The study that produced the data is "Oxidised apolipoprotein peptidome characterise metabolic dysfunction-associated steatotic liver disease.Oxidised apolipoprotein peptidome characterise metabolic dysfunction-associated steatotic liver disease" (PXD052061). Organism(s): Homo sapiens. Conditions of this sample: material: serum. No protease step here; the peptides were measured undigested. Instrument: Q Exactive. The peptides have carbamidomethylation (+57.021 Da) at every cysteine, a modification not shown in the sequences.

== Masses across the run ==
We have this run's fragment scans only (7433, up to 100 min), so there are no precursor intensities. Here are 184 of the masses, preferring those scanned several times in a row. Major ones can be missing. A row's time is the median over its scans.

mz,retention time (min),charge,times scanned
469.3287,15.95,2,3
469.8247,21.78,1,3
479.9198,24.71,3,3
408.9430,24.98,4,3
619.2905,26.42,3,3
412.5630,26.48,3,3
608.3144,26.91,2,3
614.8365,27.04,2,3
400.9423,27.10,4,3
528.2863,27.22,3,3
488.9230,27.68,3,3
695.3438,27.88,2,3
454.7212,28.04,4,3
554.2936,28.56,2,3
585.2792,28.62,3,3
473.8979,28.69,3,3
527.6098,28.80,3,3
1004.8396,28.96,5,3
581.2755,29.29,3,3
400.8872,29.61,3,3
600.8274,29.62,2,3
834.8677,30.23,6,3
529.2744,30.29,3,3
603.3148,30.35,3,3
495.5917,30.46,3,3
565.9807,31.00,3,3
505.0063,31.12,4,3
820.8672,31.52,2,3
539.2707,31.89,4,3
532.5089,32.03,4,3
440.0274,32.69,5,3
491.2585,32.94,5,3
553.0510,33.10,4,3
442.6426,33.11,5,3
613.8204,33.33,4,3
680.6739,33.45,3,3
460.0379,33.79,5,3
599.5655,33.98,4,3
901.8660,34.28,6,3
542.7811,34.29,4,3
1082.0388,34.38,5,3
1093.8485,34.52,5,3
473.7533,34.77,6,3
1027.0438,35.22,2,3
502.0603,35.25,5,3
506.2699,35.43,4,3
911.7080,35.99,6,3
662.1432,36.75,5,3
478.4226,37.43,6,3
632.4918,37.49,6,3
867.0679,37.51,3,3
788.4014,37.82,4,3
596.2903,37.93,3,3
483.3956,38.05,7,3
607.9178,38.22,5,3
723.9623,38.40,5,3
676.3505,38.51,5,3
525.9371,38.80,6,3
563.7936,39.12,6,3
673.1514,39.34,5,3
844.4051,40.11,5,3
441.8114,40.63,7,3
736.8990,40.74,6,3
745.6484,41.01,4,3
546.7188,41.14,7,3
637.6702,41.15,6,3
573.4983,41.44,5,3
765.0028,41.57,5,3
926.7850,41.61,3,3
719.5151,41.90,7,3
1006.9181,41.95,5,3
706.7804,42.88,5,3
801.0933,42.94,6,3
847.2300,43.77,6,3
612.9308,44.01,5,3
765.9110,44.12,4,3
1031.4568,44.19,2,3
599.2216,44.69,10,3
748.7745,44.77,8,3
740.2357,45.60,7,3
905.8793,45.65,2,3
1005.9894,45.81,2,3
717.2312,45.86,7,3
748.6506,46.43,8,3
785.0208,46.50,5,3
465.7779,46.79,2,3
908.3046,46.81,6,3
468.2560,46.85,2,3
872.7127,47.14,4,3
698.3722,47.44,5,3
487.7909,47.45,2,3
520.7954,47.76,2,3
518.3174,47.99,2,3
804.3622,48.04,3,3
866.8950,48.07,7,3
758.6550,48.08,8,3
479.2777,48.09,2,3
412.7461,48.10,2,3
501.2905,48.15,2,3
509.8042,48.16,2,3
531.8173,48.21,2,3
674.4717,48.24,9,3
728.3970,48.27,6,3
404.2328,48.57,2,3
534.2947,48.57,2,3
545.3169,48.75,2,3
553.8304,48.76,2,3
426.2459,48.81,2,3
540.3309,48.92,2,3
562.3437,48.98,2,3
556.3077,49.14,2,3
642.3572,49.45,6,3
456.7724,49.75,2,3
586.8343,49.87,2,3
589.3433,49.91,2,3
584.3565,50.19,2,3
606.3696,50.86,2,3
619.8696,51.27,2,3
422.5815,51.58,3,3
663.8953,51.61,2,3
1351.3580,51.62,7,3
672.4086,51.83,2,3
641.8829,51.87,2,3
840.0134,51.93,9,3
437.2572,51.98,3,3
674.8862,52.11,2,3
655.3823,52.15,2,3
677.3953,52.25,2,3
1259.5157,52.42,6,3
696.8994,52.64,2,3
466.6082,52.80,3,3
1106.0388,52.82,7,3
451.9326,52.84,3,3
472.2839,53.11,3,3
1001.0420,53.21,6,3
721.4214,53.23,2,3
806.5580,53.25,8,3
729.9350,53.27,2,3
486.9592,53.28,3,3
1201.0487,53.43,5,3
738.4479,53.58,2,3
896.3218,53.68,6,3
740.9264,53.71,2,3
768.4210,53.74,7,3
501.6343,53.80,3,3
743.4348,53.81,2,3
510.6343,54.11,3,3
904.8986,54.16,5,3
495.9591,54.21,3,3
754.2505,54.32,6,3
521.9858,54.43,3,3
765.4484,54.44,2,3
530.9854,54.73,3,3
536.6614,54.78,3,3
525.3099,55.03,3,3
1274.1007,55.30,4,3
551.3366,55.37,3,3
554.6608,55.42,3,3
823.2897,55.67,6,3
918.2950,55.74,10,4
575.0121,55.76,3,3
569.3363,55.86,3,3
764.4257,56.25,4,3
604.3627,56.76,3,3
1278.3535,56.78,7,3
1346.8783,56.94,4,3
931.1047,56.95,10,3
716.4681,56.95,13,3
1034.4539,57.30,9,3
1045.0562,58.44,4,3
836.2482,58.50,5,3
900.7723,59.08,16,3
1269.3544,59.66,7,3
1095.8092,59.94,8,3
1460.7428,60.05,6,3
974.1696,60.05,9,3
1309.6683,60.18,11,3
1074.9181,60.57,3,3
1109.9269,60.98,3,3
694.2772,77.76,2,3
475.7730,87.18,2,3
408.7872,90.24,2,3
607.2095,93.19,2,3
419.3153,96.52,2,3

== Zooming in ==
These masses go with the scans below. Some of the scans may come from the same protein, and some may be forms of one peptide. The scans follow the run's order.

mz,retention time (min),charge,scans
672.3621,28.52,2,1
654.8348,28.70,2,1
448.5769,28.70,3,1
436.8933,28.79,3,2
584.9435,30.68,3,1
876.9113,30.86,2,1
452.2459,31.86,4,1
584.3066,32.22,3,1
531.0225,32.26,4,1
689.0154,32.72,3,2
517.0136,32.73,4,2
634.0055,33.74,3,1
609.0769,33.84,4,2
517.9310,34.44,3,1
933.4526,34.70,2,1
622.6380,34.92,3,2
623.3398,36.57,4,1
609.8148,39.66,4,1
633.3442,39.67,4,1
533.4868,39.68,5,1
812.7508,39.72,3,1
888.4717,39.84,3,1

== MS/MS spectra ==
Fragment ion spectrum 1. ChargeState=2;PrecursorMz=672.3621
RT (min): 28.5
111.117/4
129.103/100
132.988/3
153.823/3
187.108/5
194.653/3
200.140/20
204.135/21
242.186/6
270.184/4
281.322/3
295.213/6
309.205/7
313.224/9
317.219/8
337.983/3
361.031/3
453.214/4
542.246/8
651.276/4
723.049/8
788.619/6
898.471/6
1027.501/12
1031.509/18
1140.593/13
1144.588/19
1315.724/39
ID: AKIDQNVEELKG (prob. 90%)
Protein: Apolipoprotein A-IV (APOA4, P06727)
What each peak is: 204.135 [y2], 317.219 [y3], 1031.509 [y9], 1144.588 [y10], 200.140 [b2], 313.224 [b3], 898.471 [b8], 1027.501 [b9], 1140.593 [b10], 187.108 [y2-NH3], 295.213 [b3-H2O]

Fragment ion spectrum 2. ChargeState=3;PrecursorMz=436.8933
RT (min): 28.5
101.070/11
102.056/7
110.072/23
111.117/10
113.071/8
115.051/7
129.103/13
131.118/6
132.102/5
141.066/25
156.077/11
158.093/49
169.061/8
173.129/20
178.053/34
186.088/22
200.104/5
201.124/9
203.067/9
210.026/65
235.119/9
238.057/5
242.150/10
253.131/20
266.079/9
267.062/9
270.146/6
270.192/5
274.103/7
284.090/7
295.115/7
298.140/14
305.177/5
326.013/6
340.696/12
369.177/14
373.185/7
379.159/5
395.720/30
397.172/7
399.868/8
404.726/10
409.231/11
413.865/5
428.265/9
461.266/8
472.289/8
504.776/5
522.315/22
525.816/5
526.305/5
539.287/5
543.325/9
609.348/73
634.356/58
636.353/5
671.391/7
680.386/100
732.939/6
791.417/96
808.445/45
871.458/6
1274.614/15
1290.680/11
ID: NADSLQASLRPH (prob. 99%)
Protein: Apolipoprotein A-IV (APOA4, P06727)
What each peak is: 156.077 [y1], 253.131 [y2], 409.231 [y3], 522.315 [y4], 609.348 [y5], 305.177 [y5++], 680.386 [y6], 340.696 [y6++], 808.445 [y7], 404.726 [y7++], 461.266 [y8++], 186.088 [b2], 235.119 [y2-H2O], 791.417 [y7-NH3], 395.720 [y7-H2O++], 169.061 [b2-NH3], 284.090 [b3-NH3], 158.093 [a2], 173.129 [int(SL-CO)], 200.104 [int(QA)], 201.124 [int(SL)], 203.067 [int(DS)], 242.150 [int(LQ)], 270.192 [int(LR)], 274.103 [int(ADS)], 428.265 [int(ASLR)], 101.070 [immonium Q], 110.072 [immonium H]

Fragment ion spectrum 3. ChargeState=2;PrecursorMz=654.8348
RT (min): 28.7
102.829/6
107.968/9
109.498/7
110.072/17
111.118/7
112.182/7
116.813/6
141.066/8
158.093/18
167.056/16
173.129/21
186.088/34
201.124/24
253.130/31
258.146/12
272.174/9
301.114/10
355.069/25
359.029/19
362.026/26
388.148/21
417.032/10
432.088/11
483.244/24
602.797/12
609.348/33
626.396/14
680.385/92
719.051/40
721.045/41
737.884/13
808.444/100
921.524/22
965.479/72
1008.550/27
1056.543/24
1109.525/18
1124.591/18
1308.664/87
Same neutral mass as scan 2, in a different charge state and at about the same time. Recurring here: scan 2's b2, y2, y5, y6 and y7.
ID: NADSLQASLRPH (prob. 99%)
Protein: Apolipoprotein A-IV (APOA4, P06727)
What each peak is: 253.130 [y2], 609.348 [y5], 680.385 [y6], 808.444 [y7], 921.524 [y8], 186.088 [b2], 301.114 [b3], 388.148 [b4], 1056.543 [b10], 158.093 [a2], 1308.664 [precursor], 173.129 [int(SL-CO)], 201.124 [int(SL)], 110.072 [immonium H]

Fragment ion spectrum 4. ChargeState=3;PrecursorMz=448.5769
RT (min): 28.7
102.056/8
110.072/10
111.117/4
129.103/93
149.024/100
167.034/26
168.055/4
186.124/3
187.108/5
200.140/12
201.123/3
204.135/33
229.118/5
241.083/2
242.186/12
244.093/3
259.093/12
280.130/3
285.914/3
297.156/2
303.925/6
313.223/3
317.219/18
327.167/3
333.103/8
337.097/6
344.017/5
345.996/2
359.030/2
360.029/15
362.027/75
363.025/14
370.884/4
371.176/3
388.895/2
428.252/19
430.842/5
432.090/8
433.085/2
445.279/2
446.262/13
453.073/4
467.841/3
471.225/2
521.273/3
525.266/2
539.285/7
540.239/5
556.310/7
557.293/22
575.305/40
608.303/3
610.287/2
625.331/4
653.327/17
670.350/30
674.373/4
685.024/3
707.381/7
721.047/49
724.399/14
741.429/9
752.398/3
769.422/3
The same neutral mass as scan 1, in a different charge state and at about the same time. The peaks in common include that scan's b2, b3, y2 and y3.
ID: AKIDQNVEELKG (prob. 99%)
Protein: Apolipoprotein A-IV (APOA4, P06727)
What each peak is: 204.135 [y2], 317.219 [y3], 446.262 [y4], 575.305 [y5], 674.373 [y6], 200.140 [b2], 313.223 [b3], 428.252 [b4], 556.310 [b5], 670.350 [b6], 769.422 [b7], 186.124 [y2-H2O], 187.108 [y2-NH3], 557.293 [y5-H2O], 539.285 [b5-NH3], 653.327 [b6-NH3], 327.167 [b6-NH3++], 752.398 [b7-NH3], 741.429 [a7], 471.225 [int(IDQN)], 102.056 [immonium E]

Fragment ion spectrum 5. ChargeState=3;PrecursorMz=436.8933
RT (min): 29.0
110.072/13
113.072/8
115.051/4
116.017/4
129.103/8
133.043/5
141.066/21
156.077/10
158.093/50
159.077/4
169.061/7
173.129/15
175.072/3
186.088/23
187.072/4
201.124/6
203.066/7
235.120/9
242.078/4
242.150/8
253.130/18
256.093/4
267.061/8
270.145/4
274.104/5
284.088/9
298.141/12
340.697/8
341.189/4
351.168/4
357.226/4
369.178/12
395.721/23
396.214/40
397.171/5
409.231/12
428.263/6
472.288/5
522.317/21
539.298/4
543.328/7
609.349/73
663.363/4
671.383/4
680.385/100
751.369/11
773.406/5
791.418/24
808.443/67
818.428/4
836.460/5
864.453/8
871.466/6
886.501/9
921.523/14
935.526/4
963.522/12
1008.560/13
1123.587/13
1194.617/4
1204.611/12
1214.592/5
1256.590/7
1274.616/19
The same precursor as scan 2. The peaks in common include that scan's y1, y2, y3, y4, y5, y6, y6++ and y7.
ID: NADSLQASLRPH (prob. 99%)
Protein: Apolipoprotein A-IV (APOA4, P06727)
What each peak is: 156.077 [y1], 253.130 [y2], 409.231 [y3], 522.317 [y4], 609.349 [y5], 680.385 [y6], 340.697 [y6++], 808.443 [y7], 921.523 [y8], 1008.560 [y9], 1123.587 [y10], 1194.617 [y11], 186.088 [b2], 235.120 [y2-H2O], 663.363 [y6-NH3], 791.418 [y7-NH3], 395.721 [y7-H2O++], 396.214 [y7-NH3++], 169.061 [b2-NH3], 284.088 [b3-NH3], 158.093 [a2], 141.066 [int(AS-H2O)], 159.077 [int(AS)], 173.129 [int(SL-CO)], 175.072 [int(DS-CO)], 187.072 [int(AD)], 201.124 [int(SL)], 203.066 [int(DS)], 242.150 [int(LQ)], 256.093 [int(ADS-H2O)], 274.104 [int(ADS)], 357.226 [int(SLR)], 428.263 [int(ASLR)], 110.072 [immonium H]

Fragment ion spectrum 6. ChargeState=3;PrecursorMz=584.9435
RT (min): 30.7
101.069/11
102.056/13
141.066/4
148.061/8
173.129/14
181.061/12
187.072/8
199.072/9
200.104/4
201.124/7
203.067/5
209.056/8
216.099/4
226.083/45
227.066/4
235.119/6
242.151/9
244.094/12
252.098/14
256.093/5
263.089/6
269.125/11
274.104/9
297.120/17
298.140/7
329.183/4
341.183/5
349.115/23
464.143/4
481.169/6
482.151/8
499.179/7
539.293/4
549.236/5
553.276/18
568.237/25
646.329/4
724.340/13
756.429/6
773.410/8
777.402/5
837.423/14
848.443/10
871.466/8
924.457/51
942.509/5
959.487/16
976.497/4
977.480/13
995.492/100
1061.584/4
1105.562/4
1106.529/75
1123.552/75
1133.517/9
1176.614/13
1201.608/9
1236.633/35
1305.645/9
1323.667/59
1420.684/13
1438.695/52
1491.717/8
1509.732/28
ID: ENADSLQASLRPHADE (prob. 99%)
Protein: Apolipoprotein A-IV (APOA4, P06727)
What each peak is: 148.061 [y1], 263.089 [y2], 568.237 [y5], 724.340 [y6], 837.423 [y7], 924.457 [y8], 995.492 [y9], 1123.552 [y10], 1236.633 [y11], 1323.667 [y12], 1438.695 [y13], 1509.732 [y14], 244.094 [b2], 977.480 [y9-H2O], 1106.529 [y10-NH3], 553.276 [y10-H2O++], 1420.684 [y13-H2O], 1491.717 [y14-H2O], 226.083 [b2-H2O], 227.066 [b2-NH3], 297.120 [b3-H2O], 499.179 [b5-H2O], 102.056 [a1], 216.099 [a2], 173.129 [int(SL-CO)], 187.072 [int(AD)], 200.104 [int(QA)], 201.124 [int(SL)], 203.067 [int(DS)], 235.119 [int(PH)], 242.151 [int(LQ)], 256.093 [int(ADS-H2O)], 274.104 [int(ADS)], 329.183 [int(SLQ)]

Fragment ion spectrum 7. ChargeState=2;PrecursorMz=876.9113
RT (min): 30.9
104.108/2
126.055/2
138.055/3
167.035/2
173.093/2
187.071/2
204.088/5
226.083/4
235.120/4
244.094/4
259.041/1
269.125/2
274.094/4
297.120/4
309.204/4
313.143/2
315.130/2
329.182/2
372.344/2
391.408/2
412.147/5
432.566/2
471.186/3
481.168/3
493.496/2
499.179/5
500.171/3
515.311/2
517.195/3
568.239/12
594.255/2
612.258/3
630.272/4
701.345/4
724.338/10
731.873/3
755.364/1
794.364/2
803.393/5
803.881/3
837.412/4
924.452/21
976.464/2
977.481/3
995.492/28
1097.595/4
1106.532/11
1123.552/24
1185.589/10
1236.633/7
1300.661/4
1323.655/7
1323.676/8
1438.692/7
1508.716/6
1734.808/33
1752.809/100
Same neutral mass as scan 6, at another charge and at about the same time. Shared peaks include that scan's y6, y7, y8, y9, y10, y11, y12 and y13.
ID: ENADSLQASLRPHADE (prob. 99%)
Protein: Apolipoprotein A-IV (APOA4, P06727)
What each peak is: 471.186 [y4], 568.239 [y5], 724.338 [y6], 837.412 [y7], 924.452 [y8], 995.492 [y9], 1123.552 [y10], 1236.633 [y11], 1323.655 [y12], 1438.692 [y13], 755.364 [y14++], 244.094 [b2], 315.130 [b3], 517.195 [b5], 630.272 [b6], 1185.589 [b11], 803.393 [b15++], 977.481 [y9-H2O], 1106.532 [y10-NH3], 803.881 [y15-NH3++], 226.083 [b2-H2O], 297.120 [b3-H2O], 412.147 [b4-H2O], 499.179 [b5-H2O], 500.171 [b5-NH3], 612.258 [b6-H2O], 701.345 [b13-H2O++], 1752.809 [precursor], 187.071 [int(AD)], 235.120 [int(PH)], 329.182 [int(SLQ)]

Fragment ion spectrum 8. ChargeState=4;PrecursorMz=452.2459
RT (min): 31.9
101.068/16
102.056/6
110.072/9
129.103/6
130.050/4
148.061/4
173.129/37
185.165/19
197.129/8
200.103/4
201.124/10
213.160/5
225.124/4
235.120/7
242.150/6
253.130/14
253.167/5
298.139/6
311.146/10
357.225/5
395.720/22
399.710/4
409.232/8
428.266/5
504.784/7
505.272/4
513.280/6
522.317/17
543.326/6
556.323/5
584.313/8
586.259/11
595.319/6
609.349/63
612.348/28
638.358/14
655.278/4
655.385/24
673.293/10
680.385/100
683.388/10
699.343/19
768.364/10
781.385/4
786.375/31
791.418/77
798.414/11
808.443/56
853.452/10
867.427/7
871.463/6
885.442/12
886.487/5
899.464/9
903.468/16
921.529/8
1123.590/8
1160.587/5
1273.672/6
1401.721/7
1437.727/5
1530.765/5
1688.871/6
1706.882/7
Against scan 2, the neutral mass is about 497.30 Da heavier. Recurring here: that scan's y2, y3, y4, y5, y6 and y7. Moved by the same mass: that scan's b2 to 683.388 (b6 here).
ID: VLRENADSLQASLRPH (prob. 99%)
Protein: Apolipoprotein A-IV (APOA4, P06727)
What each peak is: 253.130 [y2], 409.232 [y3], 522.317 [y4], 609.349 [y5], 680.385 [y6], 808.443 [y7], 921.529 [y8], 504.784 [y9++], 1123.590 [y10], 213.160 [b2], 612.348 [b5], 683.388 [b6], 798.414 [b7], 399.710 [b7++], 885.442 [b8], 235.120 [y2-H2O], 791.418 [y7-NH3], 395.720 [y7-H2O++], 595.319 [b5-NH3], 781.385 [b7-NH3], 867.427 [b8-H2O], 185.165 [a2], 173.129 [int(SL-CO)], 200.103 [int(QA)], 201.124 [int(SL)], 242.150 [int(LQ)], 357.225 [int(SLR)], 428.266 [int(ASLR)], 513.280 [int(LREN)], 102.056 [immonium E], 110.072 [immonium H]

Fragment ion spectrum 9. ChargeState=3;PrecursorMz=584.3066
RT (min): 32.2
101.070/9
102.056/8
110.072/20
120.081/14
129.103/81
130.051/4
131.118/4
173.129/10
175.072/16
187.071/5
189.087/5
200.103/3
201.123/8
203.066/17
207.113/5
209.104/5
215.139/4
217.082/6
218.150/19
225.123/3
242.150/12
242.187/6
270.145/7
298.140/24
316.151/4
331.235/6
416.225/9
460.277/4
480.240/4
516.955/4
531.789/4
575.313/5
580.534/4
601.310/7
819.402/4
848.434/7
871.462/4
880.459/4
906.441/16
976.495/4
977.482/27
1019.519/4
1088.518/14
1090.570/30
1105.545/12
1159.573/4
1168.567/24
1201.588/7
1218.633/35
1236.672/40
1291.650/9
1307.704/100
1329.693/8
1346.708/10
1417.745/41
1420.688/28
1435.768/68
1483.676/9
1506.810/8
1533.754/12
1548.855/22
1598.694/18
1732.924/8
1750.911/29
ID: DSLQASLRPHADELKA (prob. 99%)
Protein: Apolipoprotein A-IV (APOA4, P06727)
What each peak is: 218.150 [y2], 331.235 [y3], 460.277 [y4], 880.459 [y8], 1236.672 [y11], 1307.704 [y12], 1435.768 [y13], 1548.855 [y14], 516.955 [y14+++], 203.066 [b2], 316.151 [b3], 871.462 [b8], 1291.650 [b12], 1420.688 [b13], 1533.754 [b14], 201.123 [y2-NH3], 1019.519 [y9-NH3], 1417.745 [y13-H2O], 298.140 [b3-H2O], 175.072 [a2], 1750.911 [precursor], 187.071 [int(AD)], 200.103 [int(QA)], 209.104 [int(HA)], 242.150 [int(LQ)], 242.187 [int(LK)], 101.070 [immonium Q], 102.056 [immonium E], 110.072 [immonium H]

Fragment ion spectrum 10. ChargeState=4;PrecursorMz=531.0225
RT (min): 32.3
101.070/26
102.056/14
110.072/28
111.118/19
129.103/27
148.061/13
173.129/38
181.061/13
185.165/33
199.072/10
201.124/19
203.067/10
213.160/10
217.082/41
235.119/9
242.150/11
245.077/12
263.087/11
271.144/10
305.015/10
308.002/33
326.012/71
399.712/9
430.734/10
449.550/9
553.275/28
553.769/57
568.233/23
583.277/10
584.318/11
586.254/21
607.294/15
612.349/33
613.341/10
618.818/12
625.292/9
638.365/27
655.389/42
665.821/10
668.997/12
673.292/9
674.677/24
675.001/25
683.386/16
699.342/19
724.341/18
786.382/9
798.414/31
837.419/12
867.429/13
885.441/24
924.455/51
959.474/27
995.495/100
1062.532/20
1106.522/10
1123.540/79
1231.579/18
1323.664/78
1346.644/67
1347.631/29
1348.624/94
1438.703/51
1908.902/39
Compared with scan 8, the neutral mass is about 315.11 Da heavier. The peaks in common include scan 8's b2, b5, b6, b7, b7++ and b8. Shifted by that mass: scan 8's y2 to 568.233 (y5 here), y3 to 724.341 (y6 here), y4 to 837.419 (y7 here), y5 to 924.455 (y8 here), y6 to 995.495 (y9 here).
ID: VLRENADSLQASLRPHADE (prob. 99%)
Protein: Apolipoprotein A-IV (APOA4, P06727)
What each peak is: 148.061 [y1], 263.087 [y2], 568.233 [y5], 724.341 [y6], 837.419 [y7], 924.455 [y8], 995.495 [y9], 1123.540 [y10], 618.818 [y11++], 1323.664 [y12], 1438.703 [y13], 1908.902 [y17], 674.677 [y18+++], 213.160 [b2], 612.349 [b5], 683.386 [b6], 798.414 [b7], 399.712 [b7++], 885.441 [b8], 245.077 [y2-H2O], 1106.522 [y10-NH3], 553.275 [y10-H2O++], 553.769 [y10-NH3++], 867.429 [b8-H2O], 185.165 [a2], 655.389 [a6], 173.129 [int(SL-CO)], 201.124 [int(SL)], 203.067 [int(DS)], 235.119 [int(PH)], 242.150 [int(LQ)], 101.070 [immonium Q], 102.056 [immonium E], 110.072 [immonium H]

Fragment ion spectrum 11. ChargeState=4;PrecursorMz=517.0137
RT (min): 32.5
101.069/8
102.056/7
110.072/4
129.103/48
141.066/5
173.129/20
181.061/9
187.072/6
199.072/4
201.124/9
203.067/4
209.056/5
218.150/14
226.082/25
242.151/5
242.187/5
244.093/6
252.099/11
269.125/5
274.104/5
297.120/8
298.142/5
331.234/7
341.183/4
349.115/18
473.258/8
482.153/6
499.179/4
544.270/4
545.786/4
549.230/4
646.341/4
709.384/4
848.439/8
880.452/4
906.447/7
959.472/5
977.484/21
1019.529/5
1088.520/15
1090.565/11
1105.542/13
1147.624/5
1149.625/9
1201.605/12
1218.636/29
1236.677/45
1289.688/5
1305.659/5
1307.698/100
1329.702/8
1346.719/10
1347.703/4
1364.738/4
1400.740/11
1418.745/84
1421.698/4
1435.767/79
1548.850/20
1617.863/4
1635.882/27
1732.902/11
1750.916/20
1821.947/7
Against scan 6, the neutral mass is about 312.22 Da heavier. The peaks in common include that scan's b2. Shifted by that mass: scan 6's y5 to 880.452 (y8 here), y8 to 1236.677 (y11 here), y9 to 1307.698 (y12 here), y10 to 1435.767 (y13 here), y11 to 1548.850 (y14 here).
ID: ENADSLQASLRPHADELKA (prob. 99%)
Protein: Apolipoprotein A-IV (APOA4, P06727)
What each peak is: 218.150 [y2], 331.234 [y3], 646.341 [y6], 880.452 [y8], 1236.677 [y11], 1307.698 [y12], 1435.767 [y13], 1548.850 [y14], 1635.882 [y15], 1750.916 [y16], 1821.947 [y17], 244.093 [b2], 201.124 [y2-NH3], 1019.529 [y9-NH3], 1289.688 [y12-H2O], 1418.745 [y13-NH3], 709.384 [y13-H2O++], 1617.863 [y15-H2O], 1732.902 [y16-H2O], 226.082 [b2-H2O], 297.120 [b3-H2O], 499.179 [b5-H2O], 102.056 [a1], 187.072 [int(AD)], 203.067 [int(DS)], 242.151 [int(LQ)], 242.187 [int(LK)], 274.104 [int(ADS)], 110.072 [immonium H]

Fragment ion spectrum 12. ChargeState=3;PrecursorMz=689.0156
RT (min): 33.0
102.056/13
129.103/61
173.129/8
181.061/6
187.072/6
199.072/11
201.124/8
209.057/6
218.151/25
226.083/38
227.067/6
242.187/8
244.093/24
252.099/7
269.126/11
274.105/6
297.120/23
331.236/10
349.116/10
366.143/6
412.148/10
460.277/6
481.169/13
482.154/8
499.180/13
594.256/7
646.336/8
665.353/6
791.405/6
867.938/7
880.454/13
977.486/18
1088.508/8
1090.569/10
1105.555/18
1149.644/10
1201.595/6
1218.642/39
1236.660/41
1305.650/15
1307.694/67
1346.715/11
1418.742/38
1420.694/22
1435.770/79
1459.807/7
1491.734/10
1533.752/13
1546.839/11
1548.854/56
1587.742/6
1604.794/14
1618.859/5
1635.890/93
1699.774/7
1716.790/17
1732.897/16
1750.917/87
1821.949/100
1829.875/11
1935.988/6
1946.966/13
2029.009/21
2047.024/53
Same neutral mass as scan 11, at another charge. Recurring here: that scan's y8, y11, y12, y13, y14, y15, y16 and y17.
ID: ENADSLQASLRPHADELKA (prob. 99%)
Protein: Apolipoprotein A-IV (APOA4, P06727)
What each peak is: 218.151 [y2], 331.236 [y3], 460.277 [y4], 646.336 [y6], 880.454 [y8], 1149.644 [y10], 1236.660 [y11], 1307.694 [y12], 1435.770 [y13], 1548.854 [y14], 1635.890 [y15], 1750.917 [y16], 1821.949 [y17], 1935.988 [y18], 244.093 [b2], 201.124 [y2-NH3], 1418.742 [y13-NH3], 1618.859 [y15-NH3], 1732.897 [y16-H2O], 226.083 [b2-H2O], 227.067 [b2-NH3], 297.120 [b3-H2O], 412.148 [b4-H2O], 499.180 [b5-H2O], 1587.742 [b15-H2O], 1716.790 [b16-H2O], 1829.875 [b17-H2O], 102.056 [a1], 187.072 [int(AD)], 242.187 [int(LK)], 274.105 [int(ADS)]

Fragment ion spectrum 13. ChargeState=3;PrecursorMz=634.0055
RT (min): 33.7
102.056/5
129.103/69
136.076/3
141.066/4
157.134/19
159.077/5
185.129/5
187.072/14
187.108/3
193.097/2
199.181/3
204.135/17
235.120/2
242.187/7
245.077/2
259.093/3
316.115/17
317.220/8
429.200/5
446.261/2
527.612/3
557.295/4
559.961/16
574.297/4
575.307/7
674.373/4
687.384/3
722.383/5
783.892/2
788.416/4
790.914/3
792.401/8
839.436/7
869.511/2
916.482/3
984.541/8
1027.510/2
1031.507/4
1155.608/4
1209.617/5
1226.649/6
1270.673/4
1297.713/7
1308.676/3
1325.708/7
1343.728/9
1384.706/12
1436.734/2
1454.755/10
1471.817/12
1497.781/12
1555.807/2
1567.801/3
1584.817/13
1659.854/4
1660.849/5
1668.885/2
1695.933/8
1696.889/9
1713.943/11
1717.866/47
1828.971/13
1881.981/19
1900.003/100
Against scan 1, the neutral mass is about 556.29 Da heavier. The peaks in common include scan 1's y2, y3 and y9. Shifted by that mass: scan 1's b3 to 869.511 (b8 here), b8 to 1454.755 (b13 here), b10 to 1696.889 (b15 here).
ID: ADELKAKIDQNVEELKG (prob. 99%)
Protein: Apolipoprotein A-IV (APOA4, P06727)
What each peak is: 204.135 [y2], 317.220 [y3], 446.261 [y4], 575.307 [y5], 674.373 [y6], 788.416 [y7], 916.482 [y8], 1031.507 [y9], 1343.728 [y12], 1471.817 [y13], 1713.943 [y15], 1828.971 [y16], 187.072 [b2], 316.115 [b3], 429.200 [b4], 557.295 [b5], 869.511 [b8], 984.541 [b9], 1226.649 [b11], 1325.708 [b12], 1454.755 [b13], 792.401 [b14++], 1696.889 [b15], 187.108 [y2-NH3], 1695.933 [y15-H2O], 1209.617 [b11-NH3], 1308.676 [b12-NH3], 1436.734 [b13-H2O], 783.892 [b14-NH3++], 159.077 [a2], 1297.713 [a12], 1668.885 [a15], 1900.003 [precursor], 102.056 [immonium E]

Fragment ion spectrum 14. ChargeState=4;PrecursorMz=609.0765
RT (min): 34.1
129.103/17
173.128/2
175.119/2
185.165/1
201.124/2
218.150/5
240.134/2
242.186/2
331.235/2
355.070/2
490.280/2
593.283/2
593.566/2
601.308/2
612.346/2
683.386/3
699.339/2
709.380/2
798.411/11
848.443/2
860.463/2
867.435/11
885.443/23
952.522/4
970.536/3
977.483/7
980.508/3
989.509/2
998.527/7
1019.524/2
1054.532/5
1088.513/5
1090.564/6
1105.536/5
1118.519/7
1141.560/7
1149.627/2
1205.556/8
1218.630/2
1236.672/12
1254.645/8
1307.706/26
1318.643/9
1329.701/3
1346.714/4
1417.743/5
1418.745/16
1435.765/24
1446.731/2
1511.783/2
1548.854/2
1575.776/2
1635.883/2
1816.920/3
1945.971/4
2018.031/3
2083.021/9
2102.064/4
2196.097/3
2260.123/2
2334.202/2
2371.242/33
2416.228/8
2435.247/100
Against scan 10, this peptide measures about 312.22 Da heavier. Recurring here: that scan's b5, b6, b7 and b8. Shifted by that mass: that scan's y8 to 1236.672 (y11 here), y9 to 1307.706 (y12 here), y10 to 1435.765 (y13 here), y12 to 1635.883 (y15 here).
ID: VLRENADSLQASLRPHADELKA (prob. 99%)
Protein: Apolipoprotein A-IV (APOA4, P06727)
What each peak is: 218.150 [y2], 331.235 [y3], 1236.672 [y11], 1307.706 [y12], 1435.765 [y13], 1548.854 [y14], 1635.883 [y15], 2334.202 [y21], 612.346 [b5], 683.386 [b6], 798.411 [b7], 885.443 [b8], 998.527 [b9], 201.124 [y2-NH3], 1019.524 [y9-NH3], 1418.745 [y13-NH3], 709.380 [y13-H2O++], 867.435 [b8-H2O], 980.508 [b9-H2O], 185.165 [a2], 970.536 [a9]

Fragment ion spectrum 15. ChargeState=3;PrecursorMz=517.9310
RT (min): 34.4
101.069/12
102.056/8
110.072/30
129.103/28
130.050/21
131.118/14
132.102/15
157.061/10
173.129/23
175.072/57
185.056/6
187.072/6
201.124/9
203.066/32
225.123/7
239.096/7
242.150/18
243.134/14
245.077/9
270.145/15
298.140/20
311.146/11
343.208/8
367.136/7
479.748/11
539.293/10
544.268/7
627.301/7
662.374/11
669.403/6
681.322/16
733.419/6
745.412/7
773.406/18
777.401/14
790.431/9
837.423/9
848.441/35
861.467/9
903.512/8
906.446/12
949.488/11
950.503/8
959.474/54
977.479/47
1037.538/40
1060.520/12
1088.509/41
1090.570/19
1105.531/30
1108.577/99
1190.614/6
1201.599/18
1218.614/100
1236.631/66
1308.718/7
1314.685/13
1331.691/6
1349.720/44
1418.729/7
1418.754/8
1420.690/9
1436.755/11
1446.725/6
Against scan 9, this peptide measures about 199.13 Da lighter. Shared peaks include that scan's b2 and b13. Moved by the same mass: scan 9's y3 to 132.102 (y1 here), y8 to 681.322 (y6 here), y11 to 1037.538 (y9 here), y12 to 1108.577 (y10 here), y13 to 1236.631 (y11 here).
ID: DSLQASLRPHADEL (prob. 99%)
Protein: Apolipoprotein A-IV (APOA4, P06727)
What each peak is: 132.102 [y1], 681.322 [y6], 837.423 [y7], 950.503 [y8], 1037.538 [y9], 1108.577 [y10], 1236.631 [y11], 1349.720 [y12], 1436.755 [y13], 203.066 [b2], 1420.690 [b13], 243.134 [y2-H2O], 1090.570 [y10-H2O], 1418.729 [y13-H2O], 185.056 [b2-H2O], 298.140 [b3-H2O], 175.072 [a2], 173.129 [int(SL-CO)], 187.072 [int(AD)], 201.124 [int(SL)], 242.150 [int(LQ)], 245.077 [int(DE)], 102.056 [immonium E], 110.072 [immonium H]

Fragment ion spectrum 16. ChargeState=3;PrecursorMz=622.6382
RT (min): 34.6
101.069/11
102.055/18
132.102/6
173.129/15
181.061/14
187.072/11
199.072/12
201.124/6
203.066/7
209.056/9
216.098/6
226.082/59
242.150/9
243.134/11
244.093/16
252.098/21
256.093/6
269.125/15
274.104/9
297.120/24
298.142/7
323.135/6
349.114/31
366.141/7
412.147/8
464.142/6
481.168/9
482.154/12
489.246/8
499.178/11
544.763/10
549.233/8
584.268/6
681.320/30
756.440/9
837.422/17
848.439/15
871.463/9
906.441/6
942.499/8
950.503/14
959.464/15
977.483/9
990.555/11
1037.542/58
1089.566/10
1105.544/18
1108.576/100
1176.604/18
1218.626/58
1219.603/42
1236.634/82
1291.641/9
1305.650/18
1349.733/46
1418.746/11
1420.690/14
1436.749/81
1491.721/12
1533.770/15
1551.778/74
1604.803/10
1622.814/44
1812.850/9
Against scan 6, this peptide measures about 113.08 Da heavier. Shared peaks include scan 6's b2. Moved by the same mass: that scan's y5 to 681.320 (y6 here), y6 to 837.422 (y7 here), y7 to 950.503 (y8 here), y8 to 1037.542 (y9 here), y9 to 1108.576 (y10 here).
ID: ENADSLQASLRPHADEL (prob. 99%)
Protein: Apolipoprotein A-IV (APOA4, P06727)
What each peak is: 132.102 [y1], 584.268 [y5], 681.320 [y6], 837.422 [y7], 950.503 [y8], 1037.542 [y9], 1108.576 [y10], 1236.634 [y11], 1436.749 [y13], 1551.778 [y14], 1622.814 [y15], 244.093 [b2], 243.134 [y2-H2O], 1218.626 [y11-H2O], 1219.603 [y11-NH3], 1418.746 [y13-H2O], 1533.770 [y14-H2O], 1604.803 [y15-H2O], 226.082 [b2-H2O], 297.120 [b3-H2O], 412.147 [b4-H2O], 499.178 [b5-H2O], 102.055 [a1], 216.098 [a2], 173.129 [int(SL-CO)], 187.072 [int(AD)], 201.124 [int(SL)], 203.066 [int(DS)], 242.150 [int(LQ)], 256.093 [int(ADS-H2O)], 274.104 [int(ADS)], 101.069 [immonium Q]

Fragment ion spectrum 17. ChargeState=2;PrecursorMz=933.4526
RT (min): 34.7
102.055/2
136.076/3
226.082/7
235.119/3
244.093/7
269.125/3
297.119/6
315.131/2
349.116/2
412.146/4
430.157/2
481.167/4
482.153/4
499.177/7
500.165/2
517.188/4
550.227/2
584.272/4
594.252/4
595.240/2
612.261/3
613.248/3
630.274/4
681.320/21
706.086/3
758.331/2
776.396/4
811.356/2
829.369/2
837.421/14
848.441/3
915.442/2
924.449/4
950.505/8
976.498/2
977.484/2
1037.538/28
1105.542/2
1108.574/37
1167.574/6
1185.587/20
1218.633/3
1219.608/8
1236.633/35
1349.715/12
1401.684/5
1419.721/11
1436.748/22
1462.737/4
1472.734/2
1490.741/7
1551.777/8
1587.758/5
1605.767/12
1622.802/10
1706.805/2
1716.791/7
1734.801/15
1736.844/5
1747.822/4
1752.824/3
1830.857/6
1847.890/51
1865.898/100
Same neutral mass as scan 16, in a different charge state and at about the same time. The peaks in common include that scan's y7, y8, y9, y10, y11, y13, y14 and y15.
ID: ENADSLQASLRPHADEL (prob. 99%)
Protein: Apolipoprotein A-IV (APOA4, P06727)
What each peak is: 584.272 [y5], 681.320 [y6], 837.421 [y7], 950.505 [y8], 1037.538 [y9], 1108.574 [y10], 1236.633 [y11], 1349.715 [y12], 1436.748 [y13], 1551.777 [y14], 776.396 [y14++], 1622.802 [y15], 1736.844 [y16], 244.093 [b2], 315.131 [b3], 430.157 [b4], 517.188 [b5], 630.274 [b6], 758.331 [b7], 829.369 [b8], 1185.587 [b11], 1490.741 [b14], 1605.767 [b15], 1734.801 [b16], 1218.633 [y11-H2O], 1219.608 [y11-NH3], 226.082 [b2-H2O], 297.119 [b3-H2O], 412.146 [b4-H2O], 499.177 [b5-H2O], 500.165 [b5-NH3], 612.261 [b6-H2O], 613.248 [b6-NH3], 811.356 [b8-H2O], 1167.574 [b11-H2O], 1401.684 [b13-H2O], 1472.734 [b14-H2O], 1587.758 [b15-H2O], 1716.791 [b16-H2O], 102.055 [a1], 1462.737 [a14], 1706.805 [a16], 924.449 [precursor-H2O++], 1865.898 [precursor], 235.119 [int(PH)], 550.227 [int(PHADE)]

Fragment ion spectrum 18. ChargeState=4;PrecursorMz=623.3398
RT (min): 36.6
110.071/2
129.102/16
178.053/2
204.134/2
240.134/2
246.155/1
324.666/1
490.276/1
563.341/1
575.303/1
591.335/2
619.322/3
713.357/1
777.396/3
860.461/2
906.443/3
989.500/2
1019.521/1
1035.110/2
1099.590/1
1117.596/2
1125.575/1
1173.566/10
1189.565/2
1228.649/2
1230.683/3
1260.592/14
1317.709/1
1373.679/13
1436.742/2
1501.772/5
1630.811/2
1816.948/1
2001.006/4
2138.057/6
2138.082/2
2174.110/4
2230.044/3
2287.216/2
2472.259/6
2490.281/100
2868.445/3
Compared with scan 13, this peptide measures about 590.34 Da heavier. The peaks in common include scan 13's y2 and y5. Moved by the same mass: scan 13's b2 to 777.396 (b7 here), b3 to 906.443 (b8 here), b4 to 1019.521 (b9 here), b11 to 1816.948 (b16 here), b15 to 2287.216 (b20 here).
ID: SLRPHADELKAKIDQNVEELKG (prob. 90%)
Protein: Apolipoprotein A-IV (APOA4, P06727)
What each peak is: 204.134 [y2], 575.303 [y5], 591.335 [b5], 777.396 [b7], 906.443 [b8], 1019.521 [b9], 1816.948 [b16], 2174.110 [b19], 2287.216 [b20], 563.341 [a5], 110.071 [immonium H]

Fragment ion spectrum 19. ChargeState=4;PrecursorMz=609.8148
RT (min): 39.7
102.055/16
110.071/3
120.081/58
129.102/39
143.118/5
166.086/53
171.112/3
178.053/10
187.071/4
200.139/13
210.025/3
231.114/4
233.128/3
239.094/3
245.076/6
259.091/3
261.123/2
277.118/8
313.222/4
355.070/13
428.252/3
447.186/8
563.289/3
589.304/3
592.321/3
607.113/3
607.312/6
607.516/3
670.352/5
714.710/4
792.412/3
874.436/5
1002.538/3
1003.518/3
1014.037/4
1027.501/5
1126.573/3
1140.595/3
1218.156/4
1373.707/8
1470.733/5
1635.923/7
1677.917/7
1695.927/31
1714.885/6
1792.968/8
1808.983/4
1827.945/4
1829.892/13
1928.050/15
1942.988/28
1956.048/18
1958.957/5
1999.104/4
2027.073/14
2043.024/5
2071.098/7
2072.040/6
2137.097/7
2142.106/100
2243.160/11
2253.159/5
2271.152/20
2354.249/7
Against scan 1, this peptide measures about 1092.52 Da heavier. Shared peaks include that scan's b2, b3, b9 and b10.
ID: AKIDQNVEELKGRLTPYADEF (prob. 99%)
Protein: Apolipoprotein A-IV (APOA4, P06727)
What each peak is: 166.086 [y1], 200.139 [b2], 313.222 [b3], 428.252 [b4], 670.352 [b6], 1027.501 [b9], 1140.595 [b10], 1695.927 [b15], 1792.968 [b16], 1956.048 [b17], 2027.073 [b18], 1014.037 [b18++], 2142.106 [b19], 714.710 [b19+++], 2271.152 [b20], 277.118 [y2-H2O], 1677.917 [b15-H2O], 2253.159 [b20-H2O], 1928.050 [a17], 2243.160 [a20], 187.071 [int(AD)], 233.128 [int(PY-CO)], 245.076 [int(DE)], 259.091 [int(EE)], 261.123 [int(PY)], 447.186 [int(PYAD)], 102.055 [immonium E], 120.081 [immonium F]

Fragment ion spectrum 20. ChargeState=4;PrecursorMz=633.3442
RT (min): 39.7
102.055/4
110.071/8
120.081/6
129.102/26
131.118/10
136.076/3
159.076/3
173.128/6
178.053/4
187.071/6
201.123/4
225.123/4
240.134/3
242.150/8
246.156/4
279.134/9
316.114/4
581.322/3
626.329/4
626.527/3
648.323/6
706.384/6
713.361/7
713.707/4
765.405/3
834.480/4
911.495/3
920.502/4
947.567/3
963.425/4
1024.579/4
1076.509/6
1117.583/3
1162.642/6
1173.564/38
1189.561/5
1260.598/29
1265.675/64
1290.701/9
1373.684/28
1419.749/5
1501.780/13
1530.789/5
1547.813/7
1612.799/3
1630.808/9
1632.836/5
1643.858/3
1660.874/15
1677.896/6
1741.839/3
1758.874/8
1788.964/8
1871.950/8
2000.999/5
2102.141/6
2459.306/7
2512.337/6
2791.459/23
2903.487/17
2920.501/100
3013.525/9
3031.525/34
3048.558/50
Relative to scan 13, the neutral mass is about 630.35 Da heavier. Recurring here: that scan's b2 and b3. Shifted by that mass: that scan's y2 to 834.480 (y7 here), y3 to 947.567 (y8 here), y13 to 2102.141 (y18 here), y16 to 2459.306 (y21 here).
ID: ADELKAKIDQNVEELKGRLTPY (prob. 90%)
Protein: Apolipoprotein A-IV (APOA4, P06727)
What each peak is: 279.134 [y2], 706.384 [y6], 834.480 [y7], 947.567 [y8], 2102.141 [y18], 2459.306 [y21], 187.071 [b2], 316.114 [b3], 765.405 [y13-NH3++], 159.076 [a2], 1265.675 [precursor++], 102.055 [immonium E], 136.076 [immonium Y]

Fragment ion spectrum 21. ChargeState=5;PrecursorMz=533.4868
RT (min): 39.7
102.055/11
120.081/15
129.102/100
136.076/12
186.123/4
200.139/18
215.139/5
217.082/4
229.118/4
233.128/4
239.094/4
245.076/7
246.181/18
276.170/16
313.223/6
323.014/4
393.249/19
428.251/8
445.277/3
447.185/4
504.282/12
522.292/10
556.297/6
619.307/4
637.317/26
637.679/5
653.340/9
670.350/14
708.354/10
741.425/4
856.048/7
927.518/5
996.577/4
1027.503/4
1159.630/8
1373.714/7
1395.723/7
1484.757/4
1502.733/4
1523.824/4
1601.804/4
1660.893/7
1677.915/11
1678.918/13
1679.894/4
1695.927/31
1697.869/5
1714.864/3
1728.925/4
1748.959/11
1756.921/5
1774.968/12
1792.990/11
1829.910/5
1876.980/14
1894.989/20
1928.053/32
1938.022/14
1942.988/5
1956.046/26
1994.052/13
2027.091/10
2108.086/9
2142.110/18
Against scan 19, this peptide measures about 227.17 Da heavier. Shared peaks include scan 19's b4, b6, b9, b15, b16, b17, b18 and b19. Shifted by that mass: that scan's y1 to 393.249 (y3 here).
ID: AKIDQNVEELKGRLTPYADEFKV (prob. 99%)
Protein: Apolipoprotein A-IV (APOA4, P06727)
What each peak is: 246.181 [y2], 393.249 [y3], 522.292 [y4], 637.317 [y5], 708.354 [y6], 1395.723 [y12], 1523.824 [y13], 1894.989 [y16], 1994.052 [y17], 2108.086 [y18], 200.139 [b2], 313.223 [b3], 428.251 [b4], 670.350 [b6], 1027.503 [b9], 1695.927 [b15], 1792.990 [b16], 1956.046 [b17], 2027.091 [b18], 2142.110 [b19], 504.282 [y4-H2O], 619.307 [y5-H2O], 1876.980 [y16-H2O], 1677.915 [b15-H2O], 1678.918 [b15-NH3], 1774.968 [b16-H2O], 1928.053 [a17], 186.123 [int(KG)], 215.139 [int(LT)], 217.082 [int(DE-CO)], 229.118 [int(ID)], 245.076 [int(DE)], 276.170 [int(FK)], 447.185 [int(PYAD)], 102.055 [immonium E], 120.081 [immonium F], 136.076 [immonium Y]

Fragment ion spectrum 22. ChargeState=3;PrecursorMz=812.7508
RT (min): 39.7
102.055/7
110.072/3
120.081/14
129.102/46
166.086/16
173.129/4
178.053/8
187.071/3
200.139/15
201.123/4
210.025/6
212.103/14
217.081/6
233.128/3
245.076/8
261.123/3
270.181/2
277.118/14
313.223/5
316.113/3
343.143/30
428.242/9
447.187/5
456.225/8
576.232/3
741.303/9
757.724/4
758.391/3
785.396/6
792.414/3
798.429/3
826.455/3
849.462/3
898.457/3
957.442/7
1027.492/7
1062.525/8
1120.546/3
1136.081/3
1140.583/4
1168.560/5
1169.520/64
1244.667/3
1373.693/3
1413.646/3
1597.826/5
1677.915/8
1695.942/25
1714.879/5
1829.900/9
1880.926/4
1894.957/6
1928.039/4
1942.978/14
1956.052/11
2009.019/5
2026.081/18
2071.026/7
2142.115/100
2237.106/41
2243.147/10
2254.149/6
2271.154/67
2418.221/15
Same neutral mass as scan 19, in a different charge state and at about the same time. Recurring here: that scan's b2, b3, b10, b15, b17, b19, b20 and y1.
ID: AKIDQNVEELKGRLTPYADEF (prob. 99%)
Protein: Apolipoprotein A-IV (APOA4, P06727)
What each peak is: 166.086 [y1], 741.303 [y6], 1168.560 [y10], 1880.926 [y16], 2237.106 [y19], 200.139 [b2], 313.223 [b3], 898.457 [b8], 1140.583 [b10], 1695.942 [b15], 1956.052 [b17], 2142.115 [b19], 2271.154 [b20], 1136.081 [b20++], 277.118 [y2-H2O], 1677.915 [b15-H2O], 2254.149 [b20-NH3], 187.071 [int(AD)], 217.081 [int(DE-CO)], 233.128 [int(PY-CO)], 245.076 [int(DE)], 261.123 [int(PY)], 316.113 [int(ADE)], 447.187 [int(PYAD)], 576.232 [int(PYADE)], 102.055 [immonium E], 120.081 [immonium F]

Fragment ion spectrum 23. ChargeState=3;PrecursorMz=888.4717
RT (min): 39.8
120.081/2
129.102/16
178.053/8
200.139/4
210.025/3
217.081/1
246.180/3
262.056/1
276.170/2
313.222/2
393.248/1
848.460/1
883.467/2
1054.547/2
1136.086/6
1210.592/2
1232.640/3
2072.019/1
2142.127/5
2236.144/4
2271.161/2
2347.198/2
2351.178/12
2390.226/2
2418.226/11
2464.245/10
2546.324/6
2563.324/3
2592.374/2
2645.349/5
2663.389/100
Same neutral mass as scan 21, in a different charge state and at about the same time. The peaks in common include that scan's b2, b3, b19, y2 and y3.
ID: AKIDQNVEELKGRLTPYADEFKV (prob. 99%)
Protein: Apolipoprotein A-IV (APOA4, P06727)
What each peak is: 246.180 [y2], 393.248 [y3], 883.467 [y15++], 1054.547 [y18++], 2236.144 [y19], 2351.178 [y20], 2464.245 [y21], 1232.640 [y21++], 2592.374 [y22], 200.139 [b2], 313.222 [b3], 848.460 [b15++], 2142.127 [b19], 2271.161 [b20], 1136.086 [b20++], 2418.226 [b21], 2546.324 [b22], 2390.226 [a21], 2663.389 [precursor], 120.081 [immonium F]

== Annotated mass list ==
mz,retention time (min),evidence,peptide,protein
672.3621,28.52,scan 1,AKIDQNVEELKG,APOA4
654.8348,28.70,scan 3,NADSLQASLRPH,APOA4
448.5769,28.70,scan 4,AKIDQNVEELKG,APOA4
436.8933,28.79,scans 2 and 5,NADSLQASLRPH,APOA4
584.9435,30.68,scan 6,ENADSLQASLRPHADE,APOA4
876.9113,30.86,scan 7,ENADSLQASLRPHADE,APOA4
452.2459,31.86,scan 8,VLRENADSLQASLRPH,APOA4
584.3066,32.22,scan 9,DSLQASLRPHADELKA,APOA4
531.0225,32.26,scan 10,VLRENADSLQASLRPHADE,APOA4
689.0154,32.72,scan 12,ENADSLQASLRPHADELKA,APOA4
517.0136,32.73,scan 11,ENADSLQASLRPHADELKA,APOA4
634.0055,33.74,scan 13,ADELKAKIDQNVEELKG,APOA4
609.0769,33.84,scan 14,VLRENADSLQASLRPHADELKA,APOA4
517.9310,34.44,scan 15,DSLQASLRPHADEL,APOA4
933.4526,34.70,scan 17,ENADSLQASLRPHADEL,APOA4
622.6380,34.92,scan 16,ENADSLQASLRPHADEL,APOA4
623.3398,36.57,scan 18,SLRPHADELKAKIDQNVEELKG,APOA4
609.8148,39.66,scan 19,AKIDQNVEELKGRLTPYADEF,APOA4
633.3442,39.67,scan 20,ADELKAKIDQNVEELKGRLTPY,APOA4
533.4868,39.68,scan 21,AKIDQNVEELKGRLTPYADEFKV,APOA4
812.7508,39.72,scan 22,AKIDQNVEELKGRLTPYADEF,APOA4
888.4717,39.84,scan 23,AKIDQNVEELKGRLTPYADEFKV,APOA4

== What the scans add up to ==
- Scans 1, 2, 3, 4, 5, 6, 7, 8, 9, 10, 11, 12, 13, 14, 15, 16, 17, 18, 19, 20, 21, 22 and 23: 15 peptides of Apolipoprotein A-IV (APOA4, P06727). These scans cover residues 167-210 of its 396 residues.